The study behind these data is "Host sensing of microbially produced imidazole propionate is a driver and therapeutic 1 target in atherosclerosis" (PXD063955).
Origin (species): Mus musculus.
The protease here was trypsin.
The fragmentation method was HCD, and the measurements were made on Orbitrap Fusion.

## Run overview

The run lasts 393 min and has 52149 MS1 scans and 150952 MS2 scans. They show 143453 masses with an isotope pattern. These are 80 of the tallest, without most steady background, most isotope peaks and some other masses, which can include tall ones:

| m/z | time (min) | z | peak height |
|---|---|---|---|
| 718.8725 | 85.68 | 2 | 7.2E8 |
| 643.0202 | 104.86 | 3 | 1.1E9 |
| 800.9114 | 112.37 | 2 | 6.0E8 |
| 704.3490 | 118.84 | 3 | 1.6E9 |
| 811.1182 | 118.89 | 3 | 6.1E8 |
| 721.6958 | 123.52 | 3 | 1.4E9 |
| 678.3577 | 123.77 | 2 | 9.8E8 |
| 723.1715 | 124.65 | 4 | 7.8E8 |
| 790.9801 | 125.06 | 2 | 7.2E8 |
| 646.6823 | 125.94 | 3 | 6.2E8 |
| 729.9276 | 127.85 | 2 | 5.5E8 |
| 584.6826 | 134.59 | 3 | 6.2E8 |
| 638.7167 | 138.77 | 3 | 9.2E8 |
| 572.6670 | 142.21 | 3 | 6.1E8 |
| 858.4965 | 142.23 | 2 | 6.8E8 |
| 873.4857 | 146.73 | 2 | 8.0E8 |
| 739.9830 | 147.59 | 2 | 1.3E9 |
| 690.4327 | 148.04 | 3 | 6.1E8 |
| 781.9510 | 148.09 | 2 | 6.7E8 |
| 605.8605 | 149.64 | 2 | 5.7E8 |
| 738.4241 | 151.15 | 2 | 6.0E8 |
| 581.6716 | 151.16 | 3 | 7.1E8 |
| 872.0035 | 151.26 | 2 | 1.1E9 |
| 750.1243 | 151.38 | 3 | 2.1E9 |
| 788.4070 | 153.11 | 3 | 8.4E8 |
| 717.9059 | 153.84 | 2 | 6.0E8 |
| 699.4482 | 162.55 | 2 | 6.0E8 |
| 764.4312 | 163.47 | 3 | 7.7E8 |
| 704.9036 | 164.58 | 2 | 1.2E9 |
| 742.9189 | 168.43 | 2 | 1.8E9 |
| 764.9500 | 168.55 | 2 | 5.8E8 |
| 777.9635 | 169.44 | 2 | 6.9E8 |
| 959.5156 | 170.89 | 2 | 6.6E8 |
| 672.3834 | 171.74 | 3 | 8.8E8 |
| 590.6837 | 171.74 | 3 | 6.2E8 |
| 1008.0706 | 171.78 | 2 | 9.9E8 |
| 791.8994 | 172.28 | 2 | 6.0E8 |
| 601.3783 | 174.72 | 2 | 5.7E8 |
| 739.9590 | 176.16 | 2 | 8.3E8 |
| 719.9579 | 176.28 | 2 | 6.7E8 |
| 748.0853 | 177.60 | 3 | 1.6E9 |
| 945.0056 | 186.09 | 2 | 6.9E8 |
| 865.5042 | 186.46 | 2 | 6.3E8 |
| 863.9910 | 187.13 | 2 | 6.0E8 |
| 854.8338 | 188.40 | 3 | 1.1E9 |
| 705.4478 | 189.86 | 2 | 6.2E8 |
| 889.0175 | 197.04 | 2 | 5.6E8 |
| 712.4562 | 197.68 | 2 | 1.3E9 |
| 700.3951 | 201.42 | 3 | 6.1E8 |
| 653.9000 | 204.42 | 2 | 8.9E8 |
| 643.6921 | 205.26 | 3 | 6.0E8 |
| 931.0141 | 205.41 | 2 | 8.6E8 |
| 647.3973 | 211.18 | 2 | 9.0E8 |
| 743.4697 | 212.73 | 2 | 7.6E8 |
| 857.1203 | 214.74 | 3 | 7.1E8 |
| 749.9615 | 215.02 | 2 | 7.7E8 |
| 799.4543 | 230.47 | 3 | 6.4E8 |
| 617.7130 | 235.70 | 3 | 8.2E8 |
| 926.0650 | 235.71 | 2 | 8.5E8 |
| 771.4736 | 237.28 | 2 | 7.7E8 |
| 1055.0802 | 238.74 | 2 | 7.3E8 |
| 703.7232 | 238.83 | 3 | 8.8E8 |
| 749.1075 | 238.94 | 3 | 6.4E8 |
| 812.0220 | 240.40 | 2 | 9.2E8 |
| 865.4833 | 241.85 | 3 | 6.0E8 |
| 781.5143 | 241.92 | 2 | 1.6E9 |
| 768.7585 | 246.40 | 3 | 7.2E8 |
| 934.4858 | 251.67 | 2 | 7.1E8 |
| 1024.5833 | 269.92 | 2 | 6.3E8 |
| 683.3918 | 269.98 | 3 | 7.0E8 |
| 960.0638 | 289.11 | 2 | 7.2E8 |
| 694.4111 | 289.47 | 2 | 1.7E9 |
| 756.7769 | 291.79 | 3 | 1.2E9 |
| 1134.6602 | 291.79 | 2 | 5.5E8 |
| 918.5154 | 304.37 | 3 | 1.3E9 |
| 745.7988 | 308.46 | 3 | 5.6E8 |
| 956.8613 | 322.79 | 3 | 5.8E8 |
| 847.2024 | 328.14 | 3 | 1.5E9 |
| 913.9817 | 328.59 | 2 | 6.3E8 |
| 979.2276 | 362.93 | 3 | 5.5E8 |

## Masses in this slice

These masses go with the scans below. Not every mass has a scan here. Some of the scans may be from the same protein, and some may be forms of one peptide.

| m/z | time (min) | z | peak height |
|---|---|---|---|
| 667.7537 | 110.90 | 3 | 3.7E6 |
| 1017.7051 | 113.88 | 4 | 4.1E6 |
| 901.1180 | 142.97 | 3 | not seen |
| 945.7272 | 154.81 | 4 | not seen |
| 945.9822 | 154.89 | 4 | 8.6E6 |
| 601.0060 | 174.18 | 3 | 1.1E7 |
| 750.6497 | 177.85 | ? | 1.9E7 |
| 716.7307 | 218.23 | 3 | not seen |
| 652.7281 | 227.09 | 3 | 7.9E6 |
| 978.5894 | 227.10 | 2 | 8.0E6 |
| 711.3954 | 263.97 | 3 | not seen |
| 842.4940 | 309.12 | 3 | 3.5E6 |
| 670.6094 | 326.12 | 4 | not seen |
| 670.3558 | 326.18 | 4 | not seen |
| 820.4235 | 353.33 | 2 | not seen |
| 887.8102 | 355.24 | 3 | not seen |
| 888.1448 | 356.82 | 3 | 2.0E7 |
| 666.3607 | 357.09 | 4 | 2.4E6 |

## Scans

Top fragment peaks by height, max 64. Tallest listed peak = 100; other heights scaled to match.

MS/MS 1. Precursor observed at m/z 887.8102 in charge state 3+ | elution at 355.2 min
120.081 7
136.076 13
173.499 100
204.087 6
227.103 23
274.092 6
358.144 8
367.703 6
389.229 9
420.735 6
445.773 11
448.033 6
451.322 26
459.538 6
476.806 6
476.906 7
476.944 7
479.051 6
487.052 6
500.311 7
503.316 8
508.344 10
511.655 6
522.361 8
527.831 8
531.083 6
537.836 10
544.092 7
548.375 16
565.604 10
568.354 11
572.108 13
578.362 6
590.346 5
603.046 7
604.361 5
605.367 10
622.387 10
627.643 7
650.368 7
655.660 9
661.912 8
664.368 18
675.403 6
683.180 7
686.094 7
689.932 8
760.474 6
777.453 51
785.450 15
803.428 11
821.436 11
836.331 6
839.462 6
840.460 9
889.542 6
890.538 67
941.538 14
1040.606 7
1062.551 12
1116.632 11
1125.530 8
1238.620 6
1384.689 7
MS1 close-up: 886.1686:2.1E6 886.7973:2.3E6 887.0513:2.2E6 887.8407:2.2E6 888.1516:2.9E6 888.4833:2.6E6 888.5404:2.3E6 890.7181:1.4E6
Identified fragments: y1+ +K[TMTpro] = 451.322; y2+ +G = 508.344; y3+ +N = 622.387; y4+ +Y = 785.450; y6+ +GV = 941.538; y7+ +V = 1040.606; b3+ +[TMTpro]-DMI = 664.368; b4+ +I = 777.453; b5+ +L = 890.538; b7+ +PE = 1116.632; internal PEM = 358.144; Y immonium = 136.076
What it could be:
1. [TMTpro]-DMIILPEMVGSMVGVYNGK[TMTpro], probability 90%

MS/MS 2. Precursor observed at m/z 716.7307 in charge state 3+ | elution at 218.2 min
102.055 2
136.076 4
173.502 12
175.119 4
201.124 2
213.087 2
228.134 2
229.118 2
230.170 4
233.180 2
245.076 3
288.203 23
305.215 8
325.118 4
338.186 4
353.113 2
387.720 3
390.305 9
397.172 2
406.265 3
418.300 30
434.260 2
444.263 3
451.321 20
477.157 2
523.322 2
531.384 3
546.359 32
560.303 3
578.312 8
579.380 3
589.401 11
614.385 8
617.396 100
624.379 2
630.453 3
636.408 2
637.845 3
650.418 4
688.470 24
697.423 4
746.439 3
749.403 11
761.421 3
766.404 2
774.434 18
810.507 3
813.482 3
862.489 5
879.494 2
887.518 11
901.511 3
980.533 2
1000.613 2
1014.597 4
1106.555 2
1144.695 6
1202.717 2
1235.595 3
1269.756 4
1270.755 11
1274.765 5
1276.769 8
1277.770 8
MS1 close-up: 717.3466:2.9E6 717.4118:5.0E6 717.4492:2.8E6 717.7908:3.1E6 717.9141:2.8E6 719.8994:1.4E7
Identified fragments: y1+ +K[TMTpro] = 451.321; y2+ +Y = 614.385; y3+ +M[Oxidation] = 761.421; b1+ +[TMTpro]-E = 434.260; b3+ +GS = 578.312; b5+ +PV = 774.434; b6+ +L = 887.518; y3-CH4SO+ = 697.423; y4-CH4SO+ = 810.507; b3-H2O+ = 560.303; a1+ = 406.265; a5+ = 746.439; E immonium = 102.055; Y immonium = 136.076; cleaved tag = 305.215
What it could be:
1. [TMTpro]-EGSPVLLNC[Carbamidomethyl]LM[Oxidation]YK[TMTpro], probability 99%

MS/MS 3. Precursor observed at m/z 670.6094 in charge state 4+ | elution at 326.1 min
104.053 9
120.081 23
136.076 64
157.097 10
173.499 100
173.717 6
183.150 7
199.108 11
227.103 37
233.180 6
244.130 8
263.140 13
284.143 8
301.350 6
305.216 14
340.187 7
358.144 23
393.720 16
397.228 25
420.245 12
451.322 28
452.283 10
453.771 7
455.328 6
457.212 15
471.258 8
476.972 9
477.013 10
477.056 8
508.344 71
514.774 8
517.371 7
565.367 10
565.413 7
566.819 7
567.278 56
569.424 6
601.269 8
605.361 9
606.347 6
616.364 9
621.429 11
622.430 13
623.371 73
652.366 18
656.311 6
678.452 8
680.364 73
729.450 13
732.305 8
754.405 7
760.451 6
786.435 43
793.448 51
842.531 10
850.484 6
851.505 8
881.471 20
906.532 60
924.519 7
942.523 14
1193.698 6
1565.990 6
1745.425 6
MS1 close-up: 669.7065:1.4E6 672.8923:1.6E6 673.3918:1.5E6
Identified fragments: y1+ +K[TMTpro] = 451.322; y2+ +G = 508.344; y3+ +N[Deamidated] = 623.371; y4+ +Y = 786.435; y4++ = 393.720; y6+ +GV = 942.523; b1+ +[TMTpro]-D = 420.245; b2+ +M[Oxidation] = 567.278; b3+ +I = 680.364; b4+ +I = 793.448; b5+ +L = 906.532; y3-H2O+ = 605.361; y3-NH3+ = 606.347; b3-CH4SO+ = 616.364; b4-CH4SO+ = 729.450; b5-CH4SO+ = 842.531; a3+ = 652.366; internal VG = 157.097; internal PE-CO = 199.108; internal PE = 227.103; internal VGS = 244.130; internal VY = 263.140; internal LPE = 340.187; internal PEM = 358.144; internal PEMV = 457.212; internal PEMVGS = 601.269; M immonium = 104.053; Y immonium = 136.076; cleaved tag = 305.216
What it could be:
1. [TMTpro]-DM[Oxidation]IILPEMVGSMVGVYN[Deamidated]GK[TMTpro] isolated at M+1, probability 90%

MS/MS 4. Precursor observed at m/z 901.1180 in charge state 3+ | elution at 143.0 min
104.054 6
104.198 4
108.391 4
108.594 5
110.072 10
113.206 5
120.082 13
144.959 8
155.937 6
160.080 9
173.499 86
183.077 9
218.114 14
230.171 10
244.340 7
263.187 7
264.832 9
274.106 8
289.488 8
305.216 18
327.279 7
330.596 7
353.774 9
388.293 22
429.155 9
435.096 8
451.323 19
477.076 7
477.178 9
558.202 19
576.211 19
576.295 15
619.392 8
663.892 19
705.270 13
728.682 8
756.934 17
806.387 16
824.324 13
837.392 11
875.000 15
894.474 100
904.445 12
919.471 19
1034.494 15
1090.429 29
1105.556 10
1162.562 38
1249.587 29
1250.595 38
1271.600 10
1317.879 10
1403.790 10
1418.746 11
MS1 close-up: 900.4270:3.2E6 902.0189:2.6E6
Identified fragments: y1+ +K[TMTpro] = 451.323; y5+ = 894.474; y6++ +K[TMTpro] = 663.892; y7++ +W = 756.934; y9++ +HV = 875.000; b5+ = 576.211; b7+ +FT = 824.324; b9+ +EH = 1090.429; b12++ +VWK[TMTpro] = 904.445; b2-H2O+ = 183.077; b5-H2O+ = 558.202; b6-H2O+ = 705.270; H immonium = 110.072; F immonium = 120.082; cleaved tag = 305.216
What it could be:
1. [Acetyl]-SAC[Carbamidomethyl]NTFTEHVWK[TMTpro]PGEC[Carbamidomethyl]K[TMTpro], probability 99%

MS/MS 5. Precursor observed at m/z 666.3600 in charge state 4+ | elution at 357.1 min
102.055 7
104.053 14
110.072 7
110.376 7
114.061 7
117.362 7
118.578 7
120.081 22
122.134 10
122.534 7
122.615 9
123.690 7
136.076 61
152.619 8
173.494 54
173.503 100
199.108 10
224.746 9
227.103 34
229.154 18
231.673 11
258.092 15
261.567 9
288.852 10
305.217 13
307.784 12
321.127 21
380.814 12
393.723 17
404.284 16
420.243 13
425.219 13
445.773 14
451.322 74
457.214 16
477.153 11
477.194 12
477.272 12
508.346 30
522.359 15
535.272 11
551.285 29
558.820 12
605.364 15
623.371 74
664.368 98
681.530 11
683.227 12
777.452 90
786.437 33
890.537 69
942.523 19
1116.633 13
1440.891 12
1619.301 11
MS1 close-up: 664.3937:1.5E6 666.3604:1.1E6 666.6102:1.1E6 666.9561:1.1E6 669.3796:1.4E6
Relative to scan 1, the neutral mass is about 1.00 Da heavier. The peaks in common include scan 1's b3+, b4+, b5+, b7+, y1+ and y2+. Moved by the same mass: scan 1's y4+ to 786.437, y6+ to 942.523.
Identified fragments: y1+ +K[TMTpro] = 451.322; y2+ +G = 508.346; y3+ +N[Deamidated] = 623.371; y4+ +Y = 786.437; y4++ = 393.723; y6+ +GV = 942.523; b1+ +[TMTpro]-D = 420.243; b2+ +M = 551.285; b3+ +I = 664.368; b4+ +I = 777.452; b5+ +L = 890.537; b7+ +PE = 1116.633; y3-H2O+ = 605.364; internal PE-CO = 199.108; internal PE = 227.103; internal PEMV = 457.214; E immonium = 102.055; M immonium = 104.053; Y immonium = 136.076; cleaved tag = 305.217
What it could be:
1. [TMTpro]-DMIILPEMVGSMVGVYN[Deamidated]GK[TMTpro], probability 99%

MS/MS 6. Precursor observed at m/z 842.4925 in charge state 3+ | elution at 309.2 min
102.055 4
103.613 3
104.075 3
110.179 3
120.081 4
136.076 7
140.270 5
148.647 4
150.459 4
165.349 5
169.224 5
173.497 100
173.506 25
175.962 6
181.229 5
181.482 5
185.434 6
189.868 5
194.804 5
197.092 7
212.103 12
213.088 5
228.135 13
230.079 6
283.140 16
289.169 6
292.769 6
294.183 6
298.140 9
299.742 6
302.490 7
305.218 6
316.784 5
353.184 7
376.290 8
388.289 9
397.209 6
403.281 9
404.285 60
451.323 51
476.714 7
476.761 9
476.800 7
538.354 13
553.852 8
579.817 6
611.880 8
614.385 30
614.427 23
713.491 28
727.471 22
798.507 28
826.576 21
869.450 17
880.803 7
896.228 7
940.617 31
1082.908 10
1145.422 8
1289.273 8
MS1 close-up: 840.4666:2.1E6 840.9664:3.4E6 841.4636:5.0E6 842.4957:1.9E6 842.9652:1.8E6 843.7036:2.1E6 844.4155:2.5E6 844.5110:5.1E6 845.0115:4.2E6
Identified fragments: y1+ +K[TMTpro] = 451.323; y2+ +Y = 614.385; y3+ +I = 727.471; y4+ +A = 798.507; b1+ +[TMTpro]-V = 404.285; b3+ +PI = 614.427; b4+ +V = 713.491; b5+ +I = 826.576; b6+ +N = 940.617; a1+ = 376.290; internal NP = 212.103; internal IN = 228.135; internal DN = 230.079; internal PNA = 283.140; Y immonium = 136.076; cleaved tag = 305.218
What it could be:
1. [TMTpro]-VPIVINPNAYDNLAIYK[TMTpro], probability 99%

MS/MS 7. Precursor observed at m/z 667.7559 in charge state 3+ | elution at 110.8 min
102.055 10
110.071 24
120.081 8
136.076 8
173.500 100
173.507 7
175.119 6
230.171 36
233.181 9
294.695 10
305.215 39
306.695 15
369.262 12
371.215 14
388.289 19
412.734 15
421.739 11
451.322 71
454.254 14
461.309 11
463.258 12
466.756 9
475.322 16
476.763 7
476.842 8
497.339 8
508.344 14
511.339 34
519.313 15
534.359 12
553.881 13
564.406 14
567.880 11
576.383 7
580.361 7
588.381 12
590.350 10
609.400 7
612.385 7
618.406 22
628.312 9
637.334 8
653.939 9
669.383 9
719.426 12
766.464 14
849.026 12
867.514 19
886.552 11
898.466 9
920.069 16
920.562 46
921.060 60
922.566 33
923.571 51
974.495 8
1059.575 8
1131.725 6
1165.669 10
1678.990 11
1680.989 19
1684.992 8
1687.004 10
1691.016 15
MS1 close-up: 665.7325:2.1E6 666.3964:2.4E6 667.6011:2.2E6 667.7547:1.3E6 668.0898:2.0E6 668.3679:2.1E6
Identified fragments: y1+ +K[TMTpro] = 451.322; y2+ +E = 580.361; y4+ +VS = 766.464; y5+ +T = 867.514; y8+ +GQI = 1165.669; b1++ +[TMTpro]-K[TMTpro] = 369.262; b4++ +VGQ = 511.339; b5++ +I = 567.880; b6++ +T = 618.406; b6-H2O++ = 609.400; E immonium = 102.055; cleaved tag = 305.215
What it could be:
1. [TMTpro]-K[TMTpro]VGQITVSEK[TMTpro], probability 99%

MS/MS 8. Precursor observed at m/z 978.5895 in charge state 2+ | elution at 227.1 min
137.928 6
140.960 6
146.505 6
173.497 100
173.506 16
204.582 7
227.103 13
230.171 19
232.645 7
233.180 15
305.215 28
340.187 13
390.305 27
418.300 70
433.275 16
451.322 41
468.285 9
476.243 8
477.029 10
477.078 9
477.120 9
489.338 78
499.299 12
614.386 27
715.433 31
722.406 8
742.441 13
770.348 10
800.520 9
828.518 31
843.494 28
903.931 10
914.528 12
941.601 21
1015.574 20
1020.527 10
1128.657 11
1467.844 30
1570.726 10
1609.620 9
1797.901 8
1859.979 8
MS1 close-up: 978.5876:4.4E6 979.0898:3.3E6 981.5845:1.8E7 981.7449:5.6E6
Identified fragments: y1+ +K[TMTpro] = 451.322; y2+ +Y = 614.386; y3+ +Q = 742.441; y4+ +T = 843.494; y5+ +A = 914.528; y6+ +T = 1015.574; y7+ +I = 1128.657; y10+ +PEI = 1467.844; b1+ +[TMTpro]-L = 418.300; b2+ +A = 489.338; b4+ +PE = 715.433; b5+ +I = 828.518; b6+ +I = 941.601; a1+ = 390.305; a5+ = 800.520; internal PE = 227.103; internal PEI = 340.187; cleaved tag = 305.215
What it could be:
1. [TMTpro]-LAPEIITATQYK[TMTpro], probability 99%

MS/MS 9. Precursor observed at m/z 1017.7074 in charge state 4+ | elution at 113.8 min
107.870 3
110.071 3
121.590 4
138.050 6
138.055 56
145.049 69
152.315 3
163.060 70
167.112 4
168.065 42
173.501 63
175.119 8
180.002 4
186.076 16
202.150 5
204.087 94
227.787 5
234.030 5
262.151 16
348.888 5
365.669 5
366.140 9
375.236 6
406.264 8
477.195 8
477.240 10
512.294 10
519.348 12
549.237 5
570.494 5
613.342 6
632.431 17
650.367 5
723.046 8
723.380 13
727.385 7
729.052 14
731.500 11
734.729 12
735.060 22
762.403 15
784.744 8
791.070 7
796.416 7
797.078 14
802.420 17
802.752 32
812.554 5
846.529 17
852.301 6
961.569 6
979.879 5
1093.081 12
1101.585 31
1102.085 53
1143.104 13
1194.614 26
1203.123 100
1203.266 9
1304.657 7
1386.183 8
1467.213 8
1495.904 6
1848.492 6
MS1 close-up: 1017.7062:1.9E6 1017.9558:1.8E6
Identified fragments: -
What it could be: no peptide assigned

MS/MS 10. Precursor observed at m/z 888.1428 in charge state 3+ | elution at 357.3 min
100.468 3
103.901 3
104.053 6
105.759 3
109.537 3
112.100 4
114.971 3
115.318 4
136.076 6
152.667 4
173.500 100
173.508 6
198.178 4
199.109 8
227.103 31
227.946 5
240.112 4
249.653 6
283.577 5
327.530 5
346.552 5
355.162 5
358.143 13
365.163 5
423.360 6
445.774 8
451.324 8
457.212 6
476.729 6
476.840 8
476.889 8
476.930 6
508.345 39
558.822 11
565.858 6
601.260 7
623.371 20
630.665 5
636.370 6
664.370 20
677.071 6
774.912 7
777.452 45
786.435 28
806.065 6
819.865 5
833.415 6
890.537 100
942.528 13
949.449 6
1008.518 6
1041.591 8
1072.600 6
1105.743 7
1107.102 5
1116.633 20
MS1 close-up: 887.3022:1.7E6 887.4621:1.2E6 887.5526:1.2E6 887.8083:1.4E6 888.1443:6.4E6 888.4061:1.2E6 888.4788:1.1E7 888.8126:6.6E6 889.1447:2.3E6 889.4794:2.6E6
The same neutral mass as scan 5, in a different charge state and at about the same time. Recurring here: that scan's b4+, b5+, b7+, y1+, y2+, y3+, y4+ and y6+.
Identified fragments: y1+ +K[TMTpro] = 451.324; y2+ +G = 508.345; y3+ +N[Deamidated] = 623.371; y4+ +Y = 786.435; y6+ +GV = 942.528; y7+ +V = 1041.591; b3+ +[TMTpro]-DMI = 664.370; b4+ +I = 777.452; b5+ +L = 890.537; b7+ +PE = 1116.633; a3+ = 636.370; internal PE-CO = 199.109; internal PE = 227.103; internal PEM = 358.143; internal PEMV = 457.212; M immonium = 104.053; Y immonium = 136.076
What it could be:
1. [TMTpro]-DMIILPEMVGSMVGVYN[Deamidated]GK[TMTpro], probability 99%

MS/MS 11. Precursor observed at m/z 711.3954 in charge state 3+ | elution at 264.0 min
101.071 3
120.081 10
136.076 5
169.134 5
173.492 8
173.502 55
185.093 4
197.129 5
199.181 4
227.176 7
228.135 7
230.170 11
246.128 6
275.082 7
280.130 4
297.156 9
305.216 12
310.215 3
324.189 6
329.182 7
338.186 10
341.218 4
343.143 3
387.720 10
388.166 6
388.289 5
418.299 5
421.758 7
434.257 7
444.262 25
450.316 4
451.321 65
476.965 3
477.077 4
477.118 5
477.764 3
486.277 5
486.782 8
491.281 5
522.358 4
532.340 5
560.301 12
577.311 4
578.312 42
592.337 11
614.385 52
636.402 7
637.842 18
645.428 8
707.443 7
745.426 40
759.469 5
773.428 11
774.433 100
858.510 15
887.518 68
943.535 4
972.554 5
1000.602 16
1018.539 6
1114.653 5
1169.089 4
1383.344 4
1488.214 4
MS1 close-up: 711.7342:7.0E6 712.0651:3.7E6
Against scan 2, this peptide measures about 16.01 Da lighter. Shared peaks include that scan's b1+, b3+, b5+, b6+, y1+ and y2+. Moved by the same mass: that scan's y3+ to 745.426.
Identified fragments: y1+ +K[TMTpro] = 451.321; y2+ +Y = 614.385; y3+ +M = 745.426; y4+ +L = 858.510; y5+ +C[Carbamidomethyl] = 1018.539; b1+ +[TMTpro]-E = 434.257; b2+ +G = 491.281; b3+ +S = 578.312; b5+ +PV = 774.433; b6+ +L = 887.518; b7+ +L = 1000.602; b8+ +N = 1114.653; b3-H2O+ = 560.301; internal PV-CO = 169.134; internal SP = 185.093; internal PV = 197.129; internal LL-CO = 199.181; internal LL = 227.176; internal LN = 228.135; internal NC[Carbamidomethyl] = 275.082; internal PVL = 310.215; internal LLN = 341.218; internal LNC[Carbamidomethyl] = 388.166; Y immonium = 136.076; cleaved tag = 305.216
What it could be:
1. [TMTpro]-EGSPVLLNC[Carbamidomethyl]LMYK[TMTpro], probability 99%

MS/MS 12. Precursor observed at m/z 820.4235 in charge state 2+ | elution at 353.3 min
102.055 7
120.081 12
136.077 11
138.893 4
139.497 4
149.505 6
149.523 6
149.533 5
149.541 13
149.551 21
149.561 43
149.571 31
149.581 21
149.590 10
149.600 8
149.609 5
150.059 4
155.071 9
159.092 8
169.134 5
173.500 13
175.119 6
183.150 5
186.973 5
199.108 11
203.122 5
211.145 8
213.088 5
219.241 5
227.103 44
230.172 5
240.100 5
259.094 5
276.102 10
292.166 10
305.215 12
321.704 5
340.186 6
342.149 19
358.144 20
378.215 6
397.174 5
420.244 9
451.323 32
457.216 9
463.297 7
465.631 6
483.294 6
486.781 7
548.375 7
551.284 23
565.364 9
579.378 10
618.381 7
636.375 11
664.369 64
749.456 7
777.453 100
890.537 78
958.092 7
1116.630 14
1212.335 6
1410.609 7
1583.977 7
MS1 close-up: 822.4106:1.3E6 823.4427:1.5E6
Compared with scan 1, the neutral mass is about 1021.58 Da lighter. Shared peaks include that scan's b3+, b4+, b5+ and b7+.
Identified fragments: y1+ +M = 150.059; b1+ +[TMTpro]-D = 420.244; b2+ +M = 551.284; b3+ +I = 664.369; b4+ +I = 777.453; b5+ +L = 890.537; b7+ +PE = 1116.630; y3-H2O+ = 276.102; a3+ = 636.375; a4+ = 749.456; internal LPE = 340.186; internal PEM = 358.144; internal PEMV = 457.216; E immonium = 102.055; cleaved tag = 305.215
What it could be:
1. [TMTpro]-DMIILPEMVGSM, probability 99%

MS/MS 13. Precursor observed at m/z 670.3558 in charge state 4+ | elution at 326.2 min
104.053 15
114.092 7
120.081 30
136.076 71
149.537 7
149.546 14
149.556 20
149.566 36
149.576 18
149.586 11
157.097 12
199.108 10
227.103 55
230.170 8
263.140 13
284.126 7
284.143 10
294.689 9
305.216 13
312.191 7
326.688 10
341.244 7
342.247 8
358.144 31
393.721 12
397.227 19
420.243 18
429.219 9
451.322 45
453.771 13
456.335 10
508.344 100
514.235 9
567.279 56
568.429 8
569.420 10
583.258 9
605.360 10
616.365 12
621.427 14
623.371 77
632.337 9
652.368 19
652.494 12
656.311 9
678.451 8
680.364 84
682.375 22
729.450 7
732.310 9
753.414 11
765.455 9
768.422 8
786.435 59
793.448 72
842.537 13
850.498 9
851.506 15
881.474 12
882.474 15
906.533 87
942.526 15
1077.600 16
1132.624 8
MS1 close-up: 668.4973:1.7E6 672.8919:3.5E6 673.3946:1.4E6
Compared with scan 5, the neutral mass is about 15.98 Da heavier. Recurring here: that scan's b1+, y1+, y2+, y3+, y4+, y4++ and y6+. Moved by the same mass: scan 5's b2+ to 567.279, b3+ to 680.364, b4+ to 793.448, b5+ to 906.533, b7+ to 1132.624.
Identified fragments: y1+ +K[TMTpro] = 451.322; y2+ +G = 508.344; y3+ +N[Deamidated] = 623.371; y3++ = 312.191; y4+ +Y = 786.435; y4++ = 393.721; y6+ +GV = 942.526; b1+ +[TMTpro]-D = 420.243; b2+ +M[Oxidation] = 567.279; b3+ +I = 680.364; b4+ +I = 793.448; b5+ +L = 906.533; b7+ +PE = 1132.624; y3-H2O+ = 605.360; y4-H2O+ = 768.422; b3-CH4SO+ = 616.365; b4-CH4SO+ = 729.450; b5-CH4SO+ = 842.537; a3+ = 652.368; a4+ = 765.455; internal VG = 157.097; internal PE-CO = 199.108; internal PE = 227.103; internal VY = 263.140; internal PEM = 358.144; internal PEMVG = 514.235; M immonium = 104.053; Y immonium = 136.076; cleaved tag = 305.216
What it could be:
1. [TMTpro]-DM[Oxidation]IILPEMVGSMVGVYN[Deamidated]GK[TMTpro], probability 99%

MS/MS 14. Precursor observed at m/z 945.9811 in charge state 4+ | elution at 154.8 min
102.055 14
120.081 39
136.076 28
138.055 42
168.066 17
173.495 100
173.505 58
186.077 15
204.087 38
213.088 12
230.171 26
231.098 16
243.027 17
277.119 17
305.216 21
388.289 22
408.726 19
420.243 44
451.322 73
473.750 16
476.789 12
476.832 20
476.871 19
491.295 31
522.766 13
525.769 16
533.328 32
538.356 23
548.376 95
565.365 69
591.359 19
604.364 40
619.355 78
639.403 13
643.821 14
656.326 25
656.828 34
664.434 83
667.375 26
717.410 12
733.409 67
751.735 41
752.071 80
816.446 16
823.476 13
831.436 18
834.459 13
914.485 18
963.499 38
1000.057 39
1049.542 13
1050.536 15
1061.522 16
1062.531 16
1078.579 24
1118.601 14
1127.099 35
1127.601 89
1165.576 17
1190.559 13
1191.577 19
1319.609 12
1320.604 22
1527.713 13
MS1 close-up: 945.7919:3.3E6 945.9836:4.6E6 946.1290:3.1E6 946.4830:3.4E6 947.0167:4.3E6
Identified fragments: y1+ +K[TMTpro] = 451.322; y2+ +S = 538.356; y3+ +T = 639.403; y14++ = 1078.579; y15++ +P = 1127.099; y15+++ = 751.735; b1+ +[TMTpro]-D = 420.243; b2+ +I = 533.328; b3+ +A = 604.364; b4+ +E = 733.409; b5+ +T = 834.459; b6+ +E = 963.499; b7+ +S = 1050.536; b11+ = 1527.713; y15-NH3++ = 1118.601; b5-H2O+ = 816.446; E immonium = 102.055; F immonium = 120.081; cleaved tag = 305.216; y15+++ 13C = 752.071; y15++ 13C = 1127.601
What it could be:
1. [TMTpro]-DIAETESNFESPPGNNEEK[TMTpro]DESLTSK[TMTpro] isolated at M+1, probability 90%

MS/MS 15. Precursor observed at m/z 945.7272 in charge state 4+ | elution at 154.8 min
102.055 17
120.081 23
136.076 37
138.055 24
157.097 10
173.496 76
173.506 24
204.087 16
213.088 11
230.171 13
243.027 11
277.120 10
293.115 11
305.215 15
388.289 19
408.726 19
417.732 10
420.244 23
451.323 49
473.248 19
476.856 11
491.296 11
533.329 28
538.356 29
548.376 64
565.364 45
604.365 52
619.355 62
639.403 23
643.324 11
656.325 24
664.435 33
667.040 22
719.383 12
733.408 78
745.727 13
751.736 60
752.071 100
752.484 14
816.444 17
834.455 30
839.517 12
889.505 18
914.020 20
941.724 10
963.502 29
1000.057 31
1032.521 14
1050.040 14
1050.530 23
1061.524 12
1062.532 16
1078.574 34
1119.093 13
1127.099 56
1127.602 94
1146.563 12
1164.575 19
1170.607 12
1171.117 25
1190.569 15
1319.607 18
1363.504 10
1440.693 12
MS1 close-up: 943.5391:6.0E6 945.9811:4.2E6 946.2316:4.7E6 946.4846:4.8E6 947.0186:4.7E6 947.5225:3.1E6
Identified fragments: y1+ +K[TMTpro] = 451.323; y2+ +S = 538.356; y3+ +T = 639.403; y4+ +L = 752.484; y5+ +S = 839.517; y14++ = 1078.574; y14+++ = 719.383; y15++ +P = 1127.099; y15+++ = 751.736; y16++ +S = 1170.607; b1+ +[TMTpro]-D = 420.244; b2+ +I = 533.329; b3+ +A = 604.365; b4+ +E = 733.408; b5+ +T = 834.455; b6+ +E = 963.502; b7+ +S = 1050.530; b8+ +N = 1164.575; b10+ +FE = 1440.693; b5-H2O+ = 816.444; b7-H2O+ = 1032.521; b8-H2O+ = 1146.563; E immonium = 102.055; F immonium = 120.081; cleaved tag = 305.215; y15+++ 13C = 752.071; y15++ 13C = 1127.602; y16++ 13C = 1171.117
What it could be:
1. [TMTpro]-DIAETESNFESPPGNNEEK[TMTpro]DESLTSK[TMTpro], probability 99%
Probable co-eluting peptide: [TMTpro]-WQPDTEEEYEDSSGNVVNK[TMTpro] (3+), giving y2+ = 565.364; b2+ = 619.355; y3+ = 664.435; b6+ = 1061.524; b7+ = 1190.569; b8+ = 1319.607

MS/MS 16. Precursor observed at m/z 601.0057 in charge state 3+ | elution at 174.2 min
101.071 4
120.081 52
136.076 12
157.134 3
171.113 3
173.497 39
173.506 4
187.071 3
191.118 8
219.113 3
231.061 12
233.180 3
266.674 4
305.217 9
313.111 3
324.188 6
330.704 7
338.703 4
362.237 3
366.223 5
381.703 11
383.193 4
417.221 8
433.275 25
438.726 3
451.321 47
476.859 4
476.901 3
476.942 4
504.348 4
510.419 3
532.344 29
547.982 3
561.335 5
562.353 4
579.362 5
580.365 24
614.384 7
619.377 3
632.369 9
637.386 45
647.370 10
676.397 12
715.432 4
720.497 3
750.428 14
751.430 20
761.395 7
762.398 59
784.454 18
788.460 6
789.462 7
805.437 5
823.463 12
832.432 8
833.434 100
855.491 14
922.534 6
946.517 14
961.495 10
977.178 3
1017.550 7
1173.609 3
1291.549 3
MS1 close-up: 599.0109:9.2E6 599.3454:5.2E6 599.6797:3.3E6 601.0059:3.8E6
Identified fragments: y1+ +K[TMTpro] = 451.321; y2+ +E = 580.365; y3+ +G = 637.386; y4+ +F = 784.454; y5+ +A = 855.491; b1+ +[TMTpro]-G = 362.237; b2+ +A = 433.275; b3+ +V = 532.344; b4+ +D = 647.370; b5+ +D = 762.398; b6+ +A = 833.434; b7+ +I = 946.517; b8+ +A = 1017.550; y2-H2O+ = 562.353; y3-H2O+ = 619.377; a3+ = 504.348; a6+ = 805.437; internal AV = 171.113; internal DA = 187.071; internal AF-CO = 191.118; internal AF = 219.113; internal DD = 231.061; F immonium = 120.081; cleaved tag = 305.217
What it could be:
1. [TMTpro]-GAVDDAIAFGEK[TMTpro], probability 99%

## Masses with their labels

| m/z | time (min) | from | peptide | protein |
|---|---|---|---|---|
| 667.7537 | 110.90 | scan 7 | [TMTpro]-K[TMTpro]VGQITVSEK[TMTpro] | Myo9b |
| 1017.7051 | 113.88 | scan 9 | unassigned | - |
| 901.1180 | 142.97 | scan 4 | [Acetyl]-SAC[Carbamidomethyl]NTFTEHVWK[TMTpro]PGEC[Carbamidomethyl]K[TMTpro] | Peak1 |
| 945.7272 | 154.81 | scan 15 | [TMTpro]-DIAETESNFESPPGNNEEK[TMTpro]DESLTSK[TMTpro] | Peak1 |
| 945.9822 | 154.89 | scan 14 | [TMTpro]-DIAETESNFESPPGNNEEK[TMTpro]DESLTSK[TMTpro] isolated at M+1 | Peak1 |
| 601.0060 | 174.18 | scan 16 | [TMTpro]-GAVDDAIAFGEK[TMTpro] | Peak1 |
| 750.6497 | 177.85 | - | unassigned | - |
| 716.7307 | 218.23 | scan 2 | [TMTpro]-EGSPVLLNC[Carbamidomethyl]LM[Oxidation]YK[TMTpro] | Stt3a |
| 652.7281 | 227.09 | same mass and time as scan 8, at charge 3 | [TMTpro]-LAPEIITATQYK[TMTpro] | Peak1 |
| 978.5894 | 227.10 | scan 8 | [TMTpro]-LAPEIITATQYK[TMTpro] | Peak1 |
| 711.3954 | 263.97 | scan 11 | [TMTpro]-EGSPVLLNC[Carbamidomethyl]LMYK[TMTpro] | Stt3a |
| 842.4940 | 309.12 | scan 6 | [TMTpro]-VPIVINPNAYDNLAIYK[TMTpro] | Peak1 |
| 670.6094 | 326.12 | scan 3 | [TMTpro]-DM[Oxidation]IILPEMVGSMVGVYN[Deamidated]GK[TMTpro] isolated at M+1 | Rps15 |
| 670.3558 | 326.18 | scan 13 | [TMTpro]-DM[Oxidation]IILPEMVGSMVGVYN[Deamidated]GK[TMTpro] | Rps15 |
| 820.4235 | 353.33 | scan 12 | [TMTpro]-DMIILPEMVGSM | Rps15 |
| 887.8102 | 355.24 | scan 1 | [TMTpro]-DMIILPEMVGSMVGVYNGK[TMTpro] | Rps15 |
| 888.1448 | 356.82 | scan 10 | [TMTpro]-DMIILPEMVGSMVGVYN[Deamidated]GK[TMTpro] | Rps15 |
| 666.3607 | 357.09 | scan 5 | [TMTpro]-DMIILPEMVGSMVGVYN[Deamidated]GK[TMTpro] | Rps15 |

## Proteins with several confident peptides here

- Scans 1, 3, 5, 10, 12 and 13: 2 peptides of Small ribosomal subunit protein uS19 (Rps15, P62843). These scans cover residues 82-100 of its 145 residues.
- Scans 4, 6, 8, 14, 15 and 16: 5 peptides of Inactive tyrosine-protein kinase PEAK1 (Peak1, Q69Z38). These scans cover residues 2-18, 380-405, 623-639, 1118-1129 and 1566-1577 of its 1735 residues.